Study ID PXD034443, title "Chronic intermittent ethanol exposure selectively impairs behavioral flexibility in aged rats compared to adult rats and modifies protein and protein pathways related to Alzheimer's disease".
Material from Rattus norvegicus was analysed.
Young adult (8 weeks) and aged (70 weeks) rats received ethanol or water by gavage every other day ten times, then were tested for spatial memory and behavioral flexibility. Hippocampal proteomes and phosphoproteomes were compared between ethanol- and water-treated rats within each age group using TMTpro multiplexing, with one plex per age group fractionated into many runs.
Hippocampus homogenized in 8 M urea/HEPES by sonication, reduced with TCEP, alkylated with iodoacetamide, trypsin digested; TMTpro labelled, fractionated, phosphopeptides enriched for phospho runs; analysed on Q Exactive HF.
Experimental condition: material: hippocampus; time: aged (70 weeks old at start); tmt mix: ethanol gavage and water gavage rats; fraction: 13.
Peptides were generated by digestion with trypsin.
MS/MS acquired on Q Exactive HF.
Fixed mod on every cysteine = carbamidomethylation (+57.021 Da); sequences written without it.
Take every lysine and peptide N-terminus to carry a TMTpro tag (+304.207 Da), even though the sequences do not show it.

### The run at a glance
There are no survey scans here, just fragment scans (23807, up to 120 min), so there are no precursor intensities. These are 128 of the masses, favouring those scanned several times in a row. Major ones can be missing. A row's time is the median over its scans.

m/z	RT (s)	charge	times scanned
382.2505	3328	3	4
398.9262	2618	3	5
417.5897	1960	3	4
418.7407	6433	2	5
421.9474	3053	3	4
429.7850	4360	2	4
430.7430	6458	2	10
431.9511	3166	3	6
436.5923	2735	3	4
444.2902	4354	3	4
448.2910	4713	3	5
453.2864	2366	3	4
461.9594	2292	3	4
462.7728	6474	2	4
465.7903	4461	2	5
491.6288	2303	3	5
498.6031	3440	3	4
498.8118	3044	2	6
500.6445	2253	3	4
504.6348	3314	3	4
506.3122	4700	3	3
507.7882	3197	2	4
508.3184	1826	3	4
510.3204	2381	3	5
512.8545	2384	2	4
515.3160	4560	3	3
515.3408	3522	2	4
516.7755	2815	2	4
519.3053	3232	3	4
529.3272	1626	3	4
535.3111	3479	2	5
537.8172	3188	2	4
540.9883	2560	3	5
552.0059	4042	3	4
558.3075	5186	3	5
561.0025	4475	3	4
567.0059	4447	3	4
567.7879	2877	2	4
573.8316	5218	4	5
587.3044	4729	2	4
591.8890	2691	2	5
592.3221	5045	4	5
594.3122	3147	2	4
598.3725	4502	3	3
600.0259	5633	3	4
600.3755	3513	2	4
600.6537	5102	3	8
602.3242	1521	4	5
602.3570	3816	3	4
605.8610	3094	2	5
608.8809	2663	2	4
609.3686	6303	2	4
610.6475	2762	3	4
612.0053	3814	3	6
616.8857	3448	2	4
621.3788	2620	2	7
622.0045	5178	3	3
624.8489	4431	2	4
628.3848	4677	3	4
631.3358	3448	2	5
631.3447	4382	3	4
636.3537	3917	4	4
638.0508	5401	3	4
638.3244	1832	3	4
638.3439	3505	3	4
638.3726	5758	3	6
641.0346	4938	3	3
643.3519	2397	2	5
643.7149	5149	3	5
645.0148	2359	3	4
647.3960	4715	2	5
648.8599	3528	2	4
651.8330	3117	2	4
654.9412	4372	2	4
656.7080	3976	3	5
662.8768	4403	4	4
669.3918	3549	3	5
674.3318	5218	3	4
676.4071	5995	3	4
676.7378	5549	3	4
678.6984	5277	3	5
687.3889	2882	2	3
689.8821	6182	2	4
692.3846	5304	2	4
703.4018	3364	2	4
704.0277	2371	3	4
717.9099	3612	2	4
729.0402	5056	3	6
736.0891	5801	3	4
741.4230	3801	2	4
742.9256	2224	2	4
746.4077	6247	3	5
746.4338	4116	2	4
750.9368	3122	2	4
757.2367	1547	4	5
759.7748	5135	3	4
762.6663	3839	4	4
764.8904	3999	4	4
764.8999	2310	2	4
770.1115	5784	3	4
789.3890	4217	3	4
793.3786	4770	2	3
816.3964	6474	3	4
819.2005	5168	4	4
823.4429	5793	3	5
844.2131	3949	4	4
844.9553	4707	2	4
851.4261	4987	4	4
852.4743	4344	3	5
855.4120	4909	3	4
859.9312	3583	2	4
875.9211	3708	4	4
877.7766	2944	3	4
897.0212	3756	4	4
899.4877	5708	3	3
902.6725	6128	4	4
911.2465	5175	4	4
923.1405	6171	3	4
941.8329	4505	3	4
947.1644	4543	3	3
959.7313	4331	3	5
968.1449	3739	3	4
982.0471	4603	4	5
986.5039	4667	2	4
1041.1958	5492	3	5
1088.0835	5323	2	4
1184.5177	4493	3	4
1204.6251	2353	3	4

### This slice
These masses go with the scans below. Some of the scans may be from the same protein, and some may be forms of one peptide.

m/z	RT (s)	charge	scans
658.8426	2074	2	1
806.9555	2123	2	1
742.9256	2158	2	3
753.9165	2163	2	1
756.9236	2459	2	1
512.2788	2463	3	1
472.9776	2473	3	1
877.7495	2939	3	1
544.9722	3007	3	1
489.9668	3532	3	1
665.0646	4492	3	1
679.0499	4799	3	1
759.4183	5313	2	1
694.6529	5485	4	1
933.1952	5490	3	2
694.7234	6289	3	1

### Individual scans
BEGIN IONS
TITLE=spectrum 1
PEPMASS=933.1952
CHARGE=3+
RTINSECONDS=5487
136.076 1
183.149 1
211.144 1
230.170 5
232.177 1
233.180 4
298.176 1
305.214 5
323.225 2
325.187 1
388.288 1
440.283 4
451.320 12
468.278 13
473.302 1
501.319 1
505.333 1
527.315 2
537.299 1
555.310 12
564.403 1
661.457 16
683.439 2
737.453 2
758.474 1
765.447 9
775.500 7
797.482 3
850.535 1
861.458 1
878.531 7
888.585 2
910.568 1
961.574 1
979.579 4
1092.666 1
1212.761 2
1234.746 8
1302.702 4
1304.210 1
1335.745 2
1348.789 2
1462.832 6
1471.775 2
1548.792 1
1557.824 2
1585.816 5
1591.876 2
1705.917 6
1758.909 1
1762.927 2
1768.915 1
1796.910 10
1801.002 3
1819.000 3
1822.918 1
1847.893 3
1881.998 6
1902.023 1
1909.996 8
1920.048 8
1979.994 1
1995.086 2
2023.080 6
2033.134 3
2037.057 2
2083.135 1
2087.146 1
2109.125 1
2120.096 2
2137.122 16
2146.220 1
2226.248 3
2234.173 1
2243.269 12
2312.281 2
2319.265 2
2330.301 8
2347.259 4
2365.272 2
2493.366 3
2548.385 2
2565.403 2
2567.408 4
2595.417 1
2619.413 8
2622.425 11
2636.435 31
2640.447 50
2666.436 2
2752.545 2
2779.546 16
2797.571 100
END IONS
Top candidate: no peptide assigned

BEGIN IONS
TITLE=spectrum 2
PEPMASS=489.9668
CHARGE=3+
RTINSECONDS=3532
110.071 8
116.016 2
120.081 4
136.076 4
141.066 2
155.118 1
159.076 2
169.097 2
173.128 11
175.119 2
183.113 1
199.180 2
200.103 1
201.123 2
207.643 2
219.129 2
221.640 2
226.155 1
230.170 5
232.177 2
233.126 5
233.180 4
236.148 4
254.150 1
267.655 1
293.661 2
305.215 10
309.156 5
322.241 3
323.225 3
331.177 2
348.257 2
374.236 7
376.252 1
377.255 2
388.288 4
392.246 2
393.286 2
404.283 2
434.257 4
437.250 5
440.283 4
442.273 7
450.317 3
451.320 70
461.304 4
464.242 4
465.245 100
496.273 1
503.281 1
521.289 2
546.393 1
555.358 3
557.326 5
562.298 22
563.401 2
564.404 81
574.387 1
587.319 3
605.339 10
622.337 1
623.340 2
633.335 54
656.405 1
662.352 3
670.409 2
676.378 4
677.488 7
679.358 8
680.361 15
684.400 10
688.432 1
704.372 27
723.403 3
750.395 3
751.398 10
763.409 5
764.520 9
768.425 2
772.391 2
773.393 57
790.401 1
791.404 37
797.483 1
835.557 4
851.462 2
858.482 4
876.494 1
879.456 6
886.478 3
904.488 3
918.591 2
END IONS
Top candidate: CPAASILK [almost certain]
Protein: Ring finger protein 214 (Rnf214, D4A3V4)
Ion assignments: internal AS-H2O = 141.066; internal AS = 159.076; internal PA = 169.097; internal SI-CO = 173.128; internal SI-H2O = 183.113; internal SI = 201.123; tag ion = 305.215; a1 = 437.250; y1 = 451.320; b1 = 465.245; y2-H2O = 546.393; b2 = 562.298; y2 = 564.404; a3 = 605.339; b3 = 633.335; a4 = 676.378; y3 = 677.488; b4 = 704.372; a5 = 763.409; y4 = 764.520; b5-H2O = 773.393; b5 = 791.404; y5 = 835.557; a6 = 876.494; b6-H2O = 886.478; b6 = 904.488

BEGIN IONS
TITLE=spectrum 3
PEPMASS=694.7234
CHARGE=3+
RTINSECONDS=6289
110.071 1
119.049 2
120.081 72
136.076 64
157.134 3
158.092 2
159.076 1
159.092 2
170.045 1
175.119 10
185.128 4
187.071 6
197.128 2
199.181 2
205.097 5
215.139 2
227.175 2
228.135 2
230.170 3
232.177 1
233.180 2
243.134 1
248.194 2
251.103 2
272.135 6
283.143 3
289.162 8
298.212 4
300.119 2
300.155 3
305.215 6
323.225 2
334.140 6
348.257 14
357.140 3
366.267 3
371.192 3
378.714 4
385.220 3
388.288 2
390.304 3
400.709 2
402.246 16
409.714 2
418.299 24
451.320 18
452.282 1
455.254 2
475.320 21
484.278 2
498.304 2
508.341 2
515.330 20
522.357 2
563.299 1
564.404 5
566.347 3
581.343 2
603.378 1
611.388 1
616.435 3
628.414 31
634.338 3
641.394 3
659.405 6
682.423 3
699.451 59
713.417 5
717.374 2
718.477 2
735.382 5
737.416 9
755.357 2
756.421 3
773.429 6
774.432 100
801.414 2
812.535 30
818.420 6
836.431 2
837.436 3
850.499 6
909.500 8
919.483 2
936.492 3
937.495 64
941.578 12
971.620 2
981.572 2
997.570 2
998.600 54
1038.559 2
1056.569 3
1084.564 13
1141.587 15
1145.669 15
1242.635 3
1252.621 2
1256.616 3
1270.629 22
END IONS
Top candidate: LGPSDYFGEIALLLNR [almost certain]
Protein: cAMP-dependent protein kinase type I-beta regulatory subunit (Prkar1b, P81377)
Ion assignments: imm(F) = 120.081; imm(Y) = 136.076; internal IA-CO = 157.134; y1-NH3 = 158.092; internal GE-CO = 159.076; y1 = 175.119; internal IA = 185.128; internal GE = 187.071; internal LL-CO = 199.181; internal FG = 205.097; internal EI-CO = 215.139; internal LL = 227.175; internal LN = 228.135; internal EI = 243.134; y2-NH3 = 272.135; y2 = 289.162; internal IAL = 298.212; internal PSD = 300.119; internal GEI = 300.155; tag ion = 305.215; internal FGE = 334.140; internal GPSD = 357.140; internal GEIA = 371.192; y3-NH3 = 385.220; a1 = 390.304; y3 = 402.246; b1 = 418.299; b2 = 475.320; y4-NH3 = 498.304; y4 = 515.330; y5-NH3 = 611.388; y5 = 628.414; b4-H2O = 641.394; b4 = 659.405; y6-NH3 = 682.423; y6 = 699.451; b5-H2O = 756.421; b5 = 774.432; y7 = 812.535; a6 = 909.500; b6-H2O = 919.483; b6 = 937.495; y8 = 941.578; y9-NH3 = 981.572; y9 = 998.600; a7 = 1056.569; b7 = 1084.564; b8 = 1141.587; y10 = 1145.669; a9 = 1242.635; b9-H2O = 1252.621; b9 = 1270.629

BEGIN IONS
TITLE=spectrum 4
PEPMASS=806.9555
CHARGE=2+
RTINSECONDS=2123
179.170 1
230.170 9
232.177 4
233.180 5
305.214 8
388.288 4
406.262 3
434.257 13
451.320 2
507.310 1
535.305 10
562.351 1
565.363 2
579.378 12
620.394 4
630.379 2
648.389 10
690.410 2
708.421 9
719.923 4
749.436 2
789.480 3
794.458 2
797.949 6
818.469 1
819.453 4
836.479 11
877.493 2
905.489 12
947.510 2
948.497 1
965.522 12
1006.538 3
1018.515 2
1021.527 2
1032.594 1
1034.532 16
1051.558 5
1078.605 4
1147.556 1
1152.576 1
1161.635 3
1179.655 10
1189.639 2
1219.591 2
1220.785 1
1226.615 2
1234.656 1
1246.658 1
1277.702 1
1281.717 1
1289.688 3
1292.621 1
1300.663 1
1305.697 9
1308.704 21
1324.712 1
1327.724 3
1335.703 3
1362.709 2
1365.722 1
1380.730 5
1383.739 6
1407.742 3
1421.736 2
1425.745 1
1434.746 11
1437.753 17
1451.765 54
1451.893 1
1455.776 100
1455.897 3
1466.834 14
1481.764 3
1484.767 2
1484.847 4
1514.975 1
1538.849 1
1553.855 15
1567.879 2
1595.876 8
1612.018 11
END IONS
Top candidate: ETIEQEKQ [almost certain]
Protein: Syntaxin-1B (Stx1b, A0A8I5Y9T5)
Ion assignments: tag ion = 305.214; a1 = 406.262; b1 = 434.257; a2 = 507.310; b2 = 535.305; y2-NH3 = 562.351; y2 = 579.378; a3 = 620.394; b3-H2O = 630.379; b3 = 648.389; y3-H2O = 690.410; y3 = 708.421; p-H2O 2+ = 797.949; y4-H2O = 818.469; y4-NH3 = 819.453; y4 = 836.479; a5 = 877.493; b5 = 905.489; y5-H2O = 947.510; y5-NH3 = 948.497; y5 = 965.522; a6 = 1006.538; b6 = 1034.532; y6 = 1078.605; y7-H2O = 1161.635; y7 = 1179.655; b7 = 1466.834

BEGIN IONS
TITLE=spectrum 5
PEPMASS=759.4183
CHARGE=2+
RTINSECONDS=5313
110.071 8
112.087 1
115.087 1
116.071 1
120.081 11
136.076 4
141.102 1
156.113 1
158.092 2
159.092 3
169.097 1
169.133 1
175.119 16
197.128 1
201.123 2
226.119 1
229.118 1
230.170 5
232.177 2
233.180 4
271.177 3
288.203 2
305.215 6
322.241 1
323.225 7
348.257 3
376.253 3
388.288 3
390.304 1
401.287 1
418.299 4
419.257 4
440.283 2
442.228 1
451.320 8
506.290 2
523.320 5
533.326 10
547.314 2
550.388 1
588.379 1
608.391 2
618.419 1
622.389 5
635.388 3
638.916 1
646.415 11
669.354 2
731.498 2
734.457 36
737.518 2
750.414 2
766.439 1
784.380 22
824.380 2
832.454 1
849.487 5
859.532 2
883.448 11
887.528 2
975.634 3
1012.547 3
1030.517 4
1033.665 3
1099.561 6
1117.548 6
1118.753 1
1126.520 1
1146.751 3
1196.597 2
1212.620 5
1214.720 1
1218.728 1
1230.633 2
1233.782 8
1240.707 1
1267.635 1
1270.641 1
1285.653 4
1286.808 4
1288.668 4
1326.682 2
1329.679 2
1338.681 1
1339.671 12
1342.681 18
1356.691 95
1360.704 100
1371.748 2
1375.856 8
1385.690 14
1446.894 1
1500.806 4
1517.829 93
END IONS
Top candidate: NSYDVFSLLR [almost certain]
Protein: Similar to UV radiation resistance associated, isoform CRA_d (Uvrag, A6I6F4)
Ion assignments: imm(R-NH3) = 112.087; imm(F) = 120.081; imm(Y) = 136.076; y1-NH3 = 158.092; y1 = 175.119; y2-NH3 = 271.177; y2 = 288.203; tag ion = 305.215; y3 = 401.287; b1 = 419.257; b2 = 506.290; y5 = 635.388; b3 = 669.354; y6 = 734.457; p-H2O 2+ = 750.414; b4 = 784.380; y7-NH3 = 832.454; y7 = 849.487; b5 = 883.448; y8 = 1012.547; b6 = 1030.517; b7 = 1117.548; b8-H2O = 1212.620; b8 = 1230.633; b9-NH3 = 1326.682; p = 1517.829

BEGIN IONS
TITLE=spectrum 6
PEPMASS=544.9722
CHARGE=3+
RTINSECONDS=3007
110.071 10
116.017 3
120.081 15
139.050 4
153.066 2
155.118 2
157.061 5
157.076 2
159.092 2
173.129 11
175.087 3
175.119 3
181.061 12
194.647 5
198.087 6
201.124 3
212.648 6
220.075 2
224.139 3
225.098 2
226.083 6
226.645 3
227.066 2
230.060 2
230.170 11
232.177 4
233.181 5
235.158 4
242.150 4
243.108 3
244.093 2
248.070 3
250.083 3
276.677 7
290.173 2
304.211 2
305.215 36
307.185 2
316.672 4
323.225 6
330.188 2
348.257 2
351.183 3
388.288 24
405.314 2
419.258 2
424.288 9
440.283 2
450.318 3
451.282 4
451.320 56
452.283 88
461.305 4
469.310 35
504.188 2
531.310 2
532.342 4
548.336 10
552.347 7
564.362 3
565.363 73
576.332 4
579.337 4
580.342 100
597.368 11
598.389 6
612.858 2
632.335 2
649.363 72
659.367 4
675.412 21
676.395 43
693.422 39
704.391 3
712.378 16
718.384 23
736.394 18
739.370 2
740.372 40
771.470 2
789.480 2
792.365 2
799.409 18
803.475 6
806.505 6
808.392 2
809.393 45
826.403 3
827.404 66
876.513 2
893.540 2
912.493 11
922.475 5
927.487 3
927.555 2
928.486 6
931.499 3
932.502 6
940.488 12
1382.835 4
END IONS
Top candidate: FQCSLQNK [almost certain]
Protein: Metabotropic glutamate receptor 3 (Grm3, P31422)
Ion assignments: imm(F) = 120.081; internal SL-CO = 173.129; internal SL = 201.124; internal CS-CO = 220.075; internal CS-H2O = 230.060; internal LQ = 242.150; internal QN = 243.108; internal CS = 248.070; tag ion = 305.215; a1 = 424.288; y1 = 451.320; b1 = 452.283; y2-NH3 = 548.336; a2 = 552.347; y2 = 565.363; b2 = 580.342; y3-H2O = 675.412; y3-NH3 = 676.395; y3 = 693.422; a3 = 712.378; b3 = 740.372; y4-NH3 = 789.480; a4 = 799.409; y4 = 806.505; b4-H2O = 809.393; b4 = 827.404; y5-NH3 = 876.513; y5 = 893.540; a5 = 912.493; b5-H2O = 922.475; b5 = 940.488

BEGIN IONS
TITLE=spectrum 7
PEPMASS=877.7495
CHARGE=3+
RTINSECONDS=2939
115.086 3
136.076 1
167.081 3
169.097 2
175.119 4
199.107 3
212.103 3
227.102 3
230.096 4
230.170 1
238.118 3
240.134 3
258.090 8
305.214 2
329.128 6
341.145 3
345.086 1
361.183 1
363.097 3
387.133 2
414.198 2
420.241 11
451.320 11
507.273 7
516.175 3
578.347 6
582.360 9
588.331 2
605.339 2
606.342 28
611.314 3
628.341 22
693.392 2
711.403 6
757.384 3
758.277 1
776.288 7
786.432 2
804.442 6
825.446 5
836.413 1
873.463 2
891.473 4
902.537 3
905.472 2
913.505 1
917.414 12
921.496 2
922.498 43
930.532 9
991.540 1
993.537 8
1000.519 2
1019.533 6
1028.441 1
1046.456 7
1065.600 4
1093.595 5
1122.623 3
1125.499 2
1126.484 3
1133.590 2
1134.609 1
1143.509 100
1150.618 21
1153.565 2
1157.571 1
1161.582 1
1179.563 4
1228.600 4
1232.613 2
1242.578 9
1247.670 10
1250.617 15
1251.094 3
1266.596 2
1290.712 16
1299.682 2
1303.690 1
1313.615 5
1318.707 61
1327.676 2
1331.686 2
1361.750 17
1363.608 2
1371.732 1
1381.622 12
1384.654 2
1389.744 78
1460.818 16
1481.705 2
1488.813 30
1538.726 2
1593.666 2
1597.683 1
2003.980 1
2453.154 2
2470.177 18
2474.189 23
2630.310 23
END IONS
Top candidate: N(deam)SVPTSQCSDPCAPNEMK [almost certain]
Protein: Metabotropic glutamate receptor 3 (Grm3, P31422)
Ion assignments: tag ion = 305.214; internal PCA = 329.128; internal PNE = 341.145; internal CSD-H2O = 345.086; internal CSD = 363.097; internal PTSQ = 414.198; b1 = 420.241; y1 = 451.320; b2 = 507.273; a3 = 578.347; y2 = 582.360; b3-H2O = 588.331; b3 = 606.342; y3-H2O = 693.392; y3 = 711.403; b5-H2O = 786.432; b5 = 804.442; y4 = 825.446; b6-H2O = 873.463; b6 = 891.473; y5-NH3 = 905.472; y5 = 922.498; a7 = 991.540; y6 = 993.537; b7 = 1019.533; y7 = 1153.565; b8 = 1179.563; y8-H2O = 1232.613; y8 = 1250.617; b9 = 1266.596; b10-H2O = 1363.608; b10 = 1381.622

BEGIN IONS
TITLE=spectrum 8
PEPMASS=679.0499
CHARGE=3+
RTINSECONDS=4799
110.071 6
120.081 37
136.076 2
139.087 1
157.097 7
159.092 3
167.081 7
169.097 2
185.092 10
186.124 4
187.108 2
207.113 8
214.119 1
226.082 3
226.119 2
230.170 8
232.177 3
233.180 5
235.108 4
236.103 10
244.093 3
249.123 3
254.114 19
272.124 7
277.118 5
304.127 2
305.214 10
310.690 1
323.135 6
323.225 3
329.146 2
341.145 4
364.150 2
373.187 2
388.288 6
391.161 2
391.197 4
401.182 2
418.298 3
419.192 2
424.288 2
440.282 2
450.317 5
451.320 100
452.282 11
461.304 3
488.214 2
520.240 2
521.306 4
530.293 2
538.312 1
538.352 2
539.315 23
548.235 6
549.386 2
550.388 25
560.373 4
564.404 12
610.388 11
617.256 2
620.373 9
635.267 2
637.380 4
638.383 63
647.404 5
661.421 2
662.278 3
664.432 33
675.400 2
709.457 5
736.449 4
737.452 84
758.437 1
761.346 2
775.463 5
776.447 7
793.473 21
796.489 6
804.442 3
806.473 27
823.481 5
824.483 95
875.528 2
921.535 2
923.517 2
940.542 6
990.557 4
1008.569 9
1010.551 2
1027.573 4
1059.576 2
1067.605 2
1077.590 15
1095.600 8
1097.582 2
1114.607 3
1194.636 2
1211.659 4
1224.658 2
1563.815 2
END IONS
Top candidate: FSVVSPSSFENVK [almost certain]
Protein: Cell division control protein 42 homolog (Cdc42, Q8CFN2)
Ion assignments: imm(F) = 120.081; internal SP-CO = 157.097; internal SP-H2O = 167.081; internal SV-H2O = 169.097; internal SP = 185.092; internal NV-CO = 186.124; internal SV = 187.108; internal SF-CO = 207.113; internal NV = 214.119; internal EN-H2O = 226.082; internal SF = 235.108; internal EN = 244.093; internal FE-CO = 249.123; internal SPS-H2O = 254.114; internal SPS = 272.124; internal FE = 277.118; tag ion = 305.214; internal SFE = 364.150; internal FEN = 391.161; internal PSSF = 419.192; a1 = 424.288; y1 = 451.320; b1 = 452.282; b2-H2O = 521.306; b2 = 539.315; internal PSSFE = 548.235; y2 = 550.388; a3 = 610.388; b3-H2O = 620.373; b3 = 638.383; y3-NH3 = 647.404; internal PSSFEN = 662.278; y3 = 664.432; a4 = 709.457; b4 = 737.452; y4-H2O = 775.463; y4-NH3 = 776.447; y4 = 793.473; a5 = 796.489; b5-H2O = 806.473; b5 = 824.483; b6 = 921.535; y5-NH3 = 923.517; y5 = 940.542; b7-H2O = 990.557; b7 = 1008.569; y6-NH3 = 1010.551; y6 = 1027.573; a8 = 1067.605; b8-H2O = 1077.590; b8 = 1095.600; y7-NH3 = 1097.582; y7 = 1114.607; y8-NH3 = 1194.636; y8 = 1211.659; b9-H2O = 1224.658

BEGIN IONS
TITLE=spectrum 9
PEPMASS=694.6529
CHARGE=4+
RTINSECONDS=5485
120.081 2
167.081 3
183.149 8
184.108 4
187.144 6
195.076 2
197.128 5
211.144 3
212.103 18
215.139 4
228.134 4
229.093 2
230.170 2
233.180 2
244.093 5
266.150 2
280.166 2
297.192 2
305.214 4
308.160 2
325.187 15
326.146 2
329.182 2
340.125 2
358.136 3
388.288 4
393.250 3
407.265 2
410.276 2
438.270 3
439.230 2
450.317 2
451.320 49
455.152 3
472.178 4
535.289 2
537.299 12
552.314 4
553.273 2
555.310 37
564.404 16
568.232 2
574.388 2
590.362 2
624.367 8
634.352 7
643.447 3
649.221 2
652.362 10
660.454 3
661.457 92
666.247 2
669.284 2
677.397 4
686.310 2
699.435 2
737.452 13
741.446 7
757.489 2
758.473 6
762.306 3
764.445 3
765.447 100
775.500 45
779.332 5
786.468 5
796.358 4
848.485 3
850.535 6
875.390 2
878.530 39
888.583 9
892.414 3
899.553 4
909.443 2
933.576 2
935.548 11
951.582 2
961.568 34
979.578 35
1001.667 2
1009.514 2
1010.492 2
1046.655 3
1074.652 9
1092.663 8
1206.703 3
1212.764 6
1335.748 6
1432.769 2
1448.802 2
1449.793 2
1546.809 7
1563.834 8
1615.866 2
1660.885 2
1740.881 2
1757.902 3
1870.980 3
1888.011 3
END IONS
Top candidate: YSPLITINENNPNLINPIK [almost certain]
Protein: NADH-ubiquinone oxidoreductase chain 5 (Mt-nd5, P11661)
Ion assignments: internal PL-CO = 183.149; internal NP-CO = 184.108; internal IT-CO = 187.144; internal IT-H2O = 197.128; internal PL = 211.144; internal NP = 212.103; internal IT = 215.139; internal IN = 228.134; internal NN = 229.093; internal NE = 244.093; tag ion = 305.214; internal PNL = 325.187; internal NNP = 326.146; internal TIN = 329.182; internal NEN-H2O = 340.125; internal NEN = 358.136; internal PNLI = 438.270; internal NPNL = 439.230; y1 = 451.320; internal NENN = 472.178; b2-H2O = 537.299; internal PNLIN = 552.314; b2 = 555.310; y2 = 564.404; a3 = 624.367; b3-H2O = 634.352; y3-H2O = 643.447; b3 = 652.362; y3 = 661.457; a4 = 737.452; y4-H2O = 757.489; y4-NH3 = 758.473; b4 = 765.447; y4 = 775.500; a5 = 850.535; b5 = 878.530; y5 = 888.583; a6 = 951.582; b6-H2O = 961.568; b6 = 979.578; y6 = 1001.667; b7-H2O = 1074.652; b7 = 1092.663; b8 = 1206.703; y8 = 1212.764; b9 = 1335.748; b10-NH3 = 1432.769; b10 = 1449.793; b11-NH3 = 1546.809; b11 = 1563.834; b12 = 1660.885; b13-NH3 = 1757.902; b14-NH3 = 1870.980; b14 = 1888.011

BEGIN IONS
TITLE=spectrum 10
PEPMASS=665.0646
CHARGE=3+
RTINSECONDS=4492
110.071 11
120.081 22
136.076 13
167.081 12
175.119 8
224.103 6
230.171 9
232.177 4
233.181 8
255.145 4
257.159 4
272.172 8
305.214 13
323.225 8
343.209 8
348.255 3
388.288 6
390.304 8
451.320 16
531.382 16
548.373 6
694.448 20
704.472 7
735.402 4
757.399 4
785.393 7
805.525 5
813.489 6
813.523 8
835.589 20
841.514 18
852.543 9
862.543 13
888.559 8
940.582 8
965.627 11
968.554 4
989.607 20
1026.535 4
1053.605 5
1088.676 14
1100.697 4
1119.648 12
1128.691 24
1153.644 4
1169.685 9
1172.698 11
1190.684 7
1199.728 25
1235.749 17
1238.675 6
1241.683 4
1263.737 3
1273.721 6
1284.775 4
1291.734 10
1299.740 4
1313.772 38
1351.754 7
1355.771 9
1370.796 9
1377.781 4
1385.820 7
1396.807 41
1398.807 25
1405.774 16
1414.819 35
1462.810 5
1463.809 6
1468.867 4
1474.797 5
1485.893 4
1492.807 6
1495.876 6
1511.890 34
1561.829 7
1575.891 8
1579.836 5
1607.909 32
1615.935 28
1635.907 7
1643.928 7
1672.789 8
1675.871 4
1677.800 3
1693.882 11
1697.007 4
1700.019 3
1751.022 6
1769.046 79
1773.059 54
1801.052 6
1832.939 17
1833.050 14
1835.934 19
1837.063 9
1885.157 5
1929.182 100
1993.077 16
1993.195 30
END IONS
Top candidate: IIYFVTM(ox)TKPR [highly likely]
Protein: NADH-ubiquinone oxidoreductase chain 5 (Mt-nd5, P11661)
Ion assignments: imm(F) = 120.081; imm(Y) = 136.076; y1 = 175.119; y2-NH3 = 255.145; y2 = 272.172; tag ion = 305.214; a1 = 390.304; b2 = 531.382; b3 = 694.448; y3 = 704.472; y4 = 805.525; a4 = 813.523; b4 = 841.514; y5-CH4SO = 888.559; b5 = 940.582; y6-CH4SO = 989.607; y6 = 1053.605; y7-CH4SO = 1088.676; y8-CH4SO = 1235.749; y8 = 1299.740; y9-CH4SO = 1398.807; y9 = 1462.810; y9 isotope = 1463.809; y10-CH4SO = 1511.890; y10 = 1575.891; b10-H2O = 1801.052

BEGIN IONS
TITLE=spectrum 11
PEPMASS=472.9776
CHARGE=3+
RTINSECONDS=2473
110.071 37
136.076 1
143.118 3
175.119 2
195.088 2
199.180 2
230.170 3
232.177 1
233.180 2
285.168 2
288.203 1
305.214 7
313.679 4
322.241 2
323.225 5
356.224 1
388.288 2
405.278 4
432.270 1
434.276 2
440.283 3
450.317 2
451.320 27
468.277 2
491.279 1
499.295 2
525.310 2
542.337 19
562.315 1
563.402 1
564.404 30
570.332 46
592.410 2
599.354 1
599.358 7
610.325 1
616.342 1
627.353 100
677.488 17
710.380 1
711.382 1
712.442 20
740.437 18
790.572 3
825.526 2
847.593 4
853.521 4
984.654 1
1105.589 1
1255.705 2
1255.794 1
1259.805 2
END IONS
Top candidate: QHGIILK [almost certain]
Protein: Nuclear pore complex protein Nup133 (Nup133, D3Z8B2)
Ion assignments: imm(H) = 110.071; internal HG = 195.088; tag ion = 305.214; a1 = 405.278; y1 = 451.320; a2 = 542.337; y2 = 564.404; b2 = 570.332; a3 = 599.358; b3-NH3 = 610.325; b3 = 627.353; y3 = 677.488; a4 = 712.442; b4 = 740.437; y4 = 790.572; a5 = 825.526; y5 = 847.593; b5 = 853.521; y6 = 984.654

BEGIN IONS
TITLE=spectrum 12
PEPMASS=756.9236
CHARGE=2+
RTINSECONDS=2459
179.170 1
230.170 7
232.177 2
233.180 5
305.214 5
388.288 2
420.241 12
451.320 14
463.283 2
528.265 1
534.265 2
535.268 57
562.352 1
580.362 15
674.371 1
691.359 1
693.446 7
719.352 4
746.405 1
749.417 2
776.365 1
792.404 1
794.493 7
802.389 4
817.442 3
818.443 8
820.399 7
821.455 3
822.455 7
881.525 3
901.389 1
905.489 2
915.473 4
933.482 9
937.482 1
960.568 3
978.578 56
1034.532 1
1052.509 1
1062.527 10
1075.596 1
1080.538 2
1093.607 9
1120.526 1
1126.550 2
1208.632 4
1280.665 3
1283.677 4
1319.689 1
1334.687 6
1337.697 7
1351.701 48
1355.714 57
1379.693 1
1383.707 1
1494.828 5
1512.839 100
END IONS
Top candidate: DDPSTIEK [almost certain]
Protein: Cell division control protein 42 homolog (Cdc42, Q8CFN2)
Ion assignments: tag ion = 305.214; b1 = 420.241; y1 = 451.320; internal PSTIE = 528.265; b2 = 535.268; y2-H2O = 562.352; y2 = 580.362; a4 = 691.359; y3 = 693.446; b4 = 719.352; a5 = 792.404; y4 = 794.493; b5-H2O = 802.389; b5 = 820.399; y5 = 881.525; a6 = 905.489; b6-H2O = 915.473; b6 = 933.482; y6-H2O = 960.568; y6 = 978.578; a7 = 1034.532; b7 = 1062.527; y7-H2O = 1075.596; y7 = 1093.607; p = 1512.839

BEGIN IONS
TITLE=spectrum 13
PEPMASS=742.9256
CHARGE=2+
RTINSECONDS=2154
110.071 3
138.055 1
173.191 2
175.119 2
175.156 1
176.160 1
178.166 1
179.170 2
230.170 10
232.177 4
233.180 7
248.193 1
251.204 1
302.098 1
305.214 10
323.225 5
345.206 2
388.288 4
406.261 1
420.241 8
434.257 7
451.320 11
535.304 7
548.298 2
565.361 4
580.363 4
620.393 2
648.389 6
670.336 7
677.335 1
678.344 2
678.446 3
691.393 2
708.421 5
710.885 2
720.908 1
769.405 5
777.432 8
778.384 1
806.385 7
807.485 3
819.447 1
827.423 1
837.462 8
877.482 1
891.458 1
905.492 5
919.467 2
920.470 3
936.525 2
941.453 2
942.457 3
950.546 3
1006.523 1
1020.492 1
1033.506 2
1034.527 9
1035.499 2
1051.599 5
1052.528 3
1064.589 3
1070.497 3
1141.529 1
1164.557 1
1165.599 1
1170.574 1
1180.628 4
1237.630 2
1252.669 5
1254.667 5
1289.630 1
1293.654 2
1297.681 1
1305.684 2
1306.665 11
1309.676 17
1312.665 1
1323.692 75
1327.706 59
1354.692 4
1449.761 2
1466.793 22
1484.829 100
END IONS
Compared with scan 4, the neutral mass is about 128.06 Da lighter. The peaks in common include scan 4's b1, b2, b3, b5 and b6. Shifted by that mass: that scan's y2 to 451.320 (y1 here), y3 to 580.363 (y2 here), y4 to 708.421 (y3 here), y5 to 837.462 (y4 here), y6 to 950.546 (y5 here).
Top candidate: ETIEQEK [almost certain]
Protein: Syntaxin-1B (Stx1b, A0A8I5Y9T5) (or a close relative)
Ion assignments: tag ion = 305.214; a1 = 406.261; b1 = 434.257; y1 = 451.320; b2 = 535.304; y2 = 580.363; a3 = 620.393; b3 = 648.389; y3-NH3 = 691.393; y3 = 708.421; b4 = 777.432; y4-H2O = 819.447; y4 = 837.462; b5 = 905.492; y5 = 950.546; b6 = 1034.527; y6 = 1051.599

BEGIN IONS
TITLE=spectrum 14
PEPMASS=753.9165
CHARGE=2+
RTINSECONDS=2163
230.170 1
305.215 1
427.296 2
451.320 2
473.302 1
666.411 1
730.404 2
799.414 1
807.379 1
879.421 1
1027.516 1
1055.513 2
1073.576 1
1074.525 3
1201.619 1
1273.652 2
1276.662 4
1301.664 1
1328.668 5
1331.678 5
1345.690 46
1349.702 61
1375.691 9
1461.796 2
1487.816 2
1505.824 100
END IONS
Top candidate: ETIEQEK, carrying a sodium ion in place of a proton (+21.982 Da) at an undetermined site [about even]
Protein: Syntaxin-1B (Stx1b, A0A8I5Y9T5) (or a close relative), if the peptide is right
Ion assignments: tag ion = 305.215; y1 = 451.320; y3 = 730.404; y6 = 1073.576

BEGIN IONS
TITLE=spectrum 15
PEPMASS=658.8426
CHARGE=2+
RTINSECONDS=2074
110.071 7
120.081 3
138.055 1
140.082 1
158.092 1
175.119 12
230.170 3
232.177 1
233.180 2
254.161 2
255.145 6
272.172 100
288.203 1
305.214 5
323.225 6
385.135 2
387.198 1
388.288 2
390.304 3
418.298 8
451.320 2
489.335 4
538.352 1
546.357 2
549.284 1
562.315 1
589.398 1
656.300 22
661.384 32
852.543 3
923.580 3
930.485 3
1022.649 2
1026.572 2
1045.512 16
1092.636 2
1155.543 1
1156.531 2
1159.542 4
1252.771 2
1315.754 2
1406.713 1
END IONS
Top candidate: LAGDPGDDPR [almost certain]
Protein: Chronophin (Pdxp, Q8VD52)
Ion assignments: y1-NH3 = 158.092; y1 = 175.119; y2-H2O = 254.161; y2-NH3 = 255.145; y2 = 272.172; tag ion = 305.214; internal DPGD = 385.135; y3 = 387.198; a1 = 390.304; b1 = 418.298; b2 = 489.335; b3 = 546.357; y6 = 656.300; b4 = 661.384; b7 = 930.485; b8 = 1045.512

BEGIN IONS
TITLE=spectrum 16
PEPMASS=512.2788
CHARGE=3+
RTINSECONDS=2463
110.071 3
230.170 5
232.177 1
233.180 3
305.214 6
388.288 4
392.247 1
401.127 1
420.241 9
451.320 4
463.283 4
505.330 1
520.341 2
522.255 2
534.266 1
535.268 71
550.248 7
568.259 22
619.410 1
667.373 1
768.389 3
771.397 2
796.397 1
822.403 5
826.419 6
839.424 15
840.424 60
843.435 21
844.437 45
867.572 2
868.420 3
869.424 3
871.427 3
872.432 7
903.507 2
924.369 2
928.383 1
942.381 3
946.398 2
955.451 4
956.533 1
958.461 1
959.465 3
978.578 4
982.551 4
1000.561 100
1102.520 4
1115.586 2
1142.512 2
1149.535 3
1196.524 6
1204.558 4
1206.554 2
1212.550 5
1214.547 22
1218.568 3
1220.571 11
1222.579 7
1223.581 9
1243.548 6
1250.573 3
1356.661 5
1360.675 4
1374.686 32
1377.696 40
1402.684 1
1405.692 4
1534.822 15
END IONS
Relative to scan 12, the neutral mass is about 21.98 Da heavier. Recurring here: scan 12's b1, b2 and y1. Moved by the same mass: scan 12's y5 to 903.507, y6 to 1000.561, y7 to 1115.586.
Top candidate: DDPSTIEK + a sodium ion in place of a proton (+21.982 Da) (site open) [highly likely]
Protein: Cell division control protein 42 homolog (Cdc42, Q8CFN2)
Ion assignments: tag ion = 305.214; a1 = 392.247; b1 = 420.241; y1 = 451.320; b2 = 535.268; internal PSTIE(na) = 550.248; y5 = 903.507; y6-H2O = 982.551; y6 = 1000.561; y7 = 1115.586; p = 1534.822

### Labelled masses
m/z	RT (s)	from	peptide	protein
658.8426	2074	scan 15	LAGDPGDDPR	Pdxp
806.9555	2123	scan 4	ETIEQEKQ	Stx1b
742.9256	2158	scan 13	ETIEQEK	Stx1b (or a close relative)
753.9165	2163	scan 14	ETIEQEK and a sodium ion in place of a proton (+21.982 Da), position not fixed by the fragments (only a guess)	Stx1b (or a close relative), if the peptide is right
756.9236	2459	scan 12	DDPSTIEK	Cdc42
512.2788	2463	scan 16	DDPSTIEK plus a sodium ion in place of a proton (+21.982 Da), site not determined	Cdc42
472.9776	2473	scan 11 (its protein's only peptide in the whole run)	QHGIILK	Nup133 (rests on one peptide)
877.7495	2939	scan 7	N(deam)SVPTSQCSDPCAPNEMK	Grm3
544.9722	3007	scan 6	FQCSLQNK	Grm3
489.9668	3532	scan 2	CPAASILK	Rnf214
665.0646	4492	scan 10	IIYFVTM(ox)TKPR	Mt-nd5
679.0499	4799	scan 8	FSVVSPSSFENVK	Cdc42
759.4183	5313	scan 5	NSYDVFSLLR	Uvrag
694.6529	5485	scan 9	YSPLITINENNPNLINPIK	Mt-nd5
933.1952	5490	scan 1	unlabelled	-
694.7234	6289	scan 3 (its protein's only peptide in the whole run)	LGPSDYFGEIALLLNR	Prkar1b (rests on one peptide)

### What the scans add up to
- Scans 4 and 13: 2 peptides of Syntaxin-1B (Stx1b, A0A8I5Y9T5). These scans cover residues 33-40 of its 322 residues. 1 of the peptides could also come from a close relative. Scan 14 may belong here too.
- Scans 6 and 7: 2 peptides of Metabotropic glutamate receptor 3 (Grm3, P31422). These scans cover residues 359-366 and 502-519 of its 879 residues.
- Scans 8, 12 and 16: 2 peptides of Cell division control protein 42 homolog (Cdc42, Q8CFN2). These scans cover residues 82-94 and 121-128 of its 191 residues.
- Scans 9 and 10: 2 peptides of NADH-ubiquinone oxidoreductase chain 5 (Mt-nd5, P11661). These scans cover residues 425-454 of its 609 residues.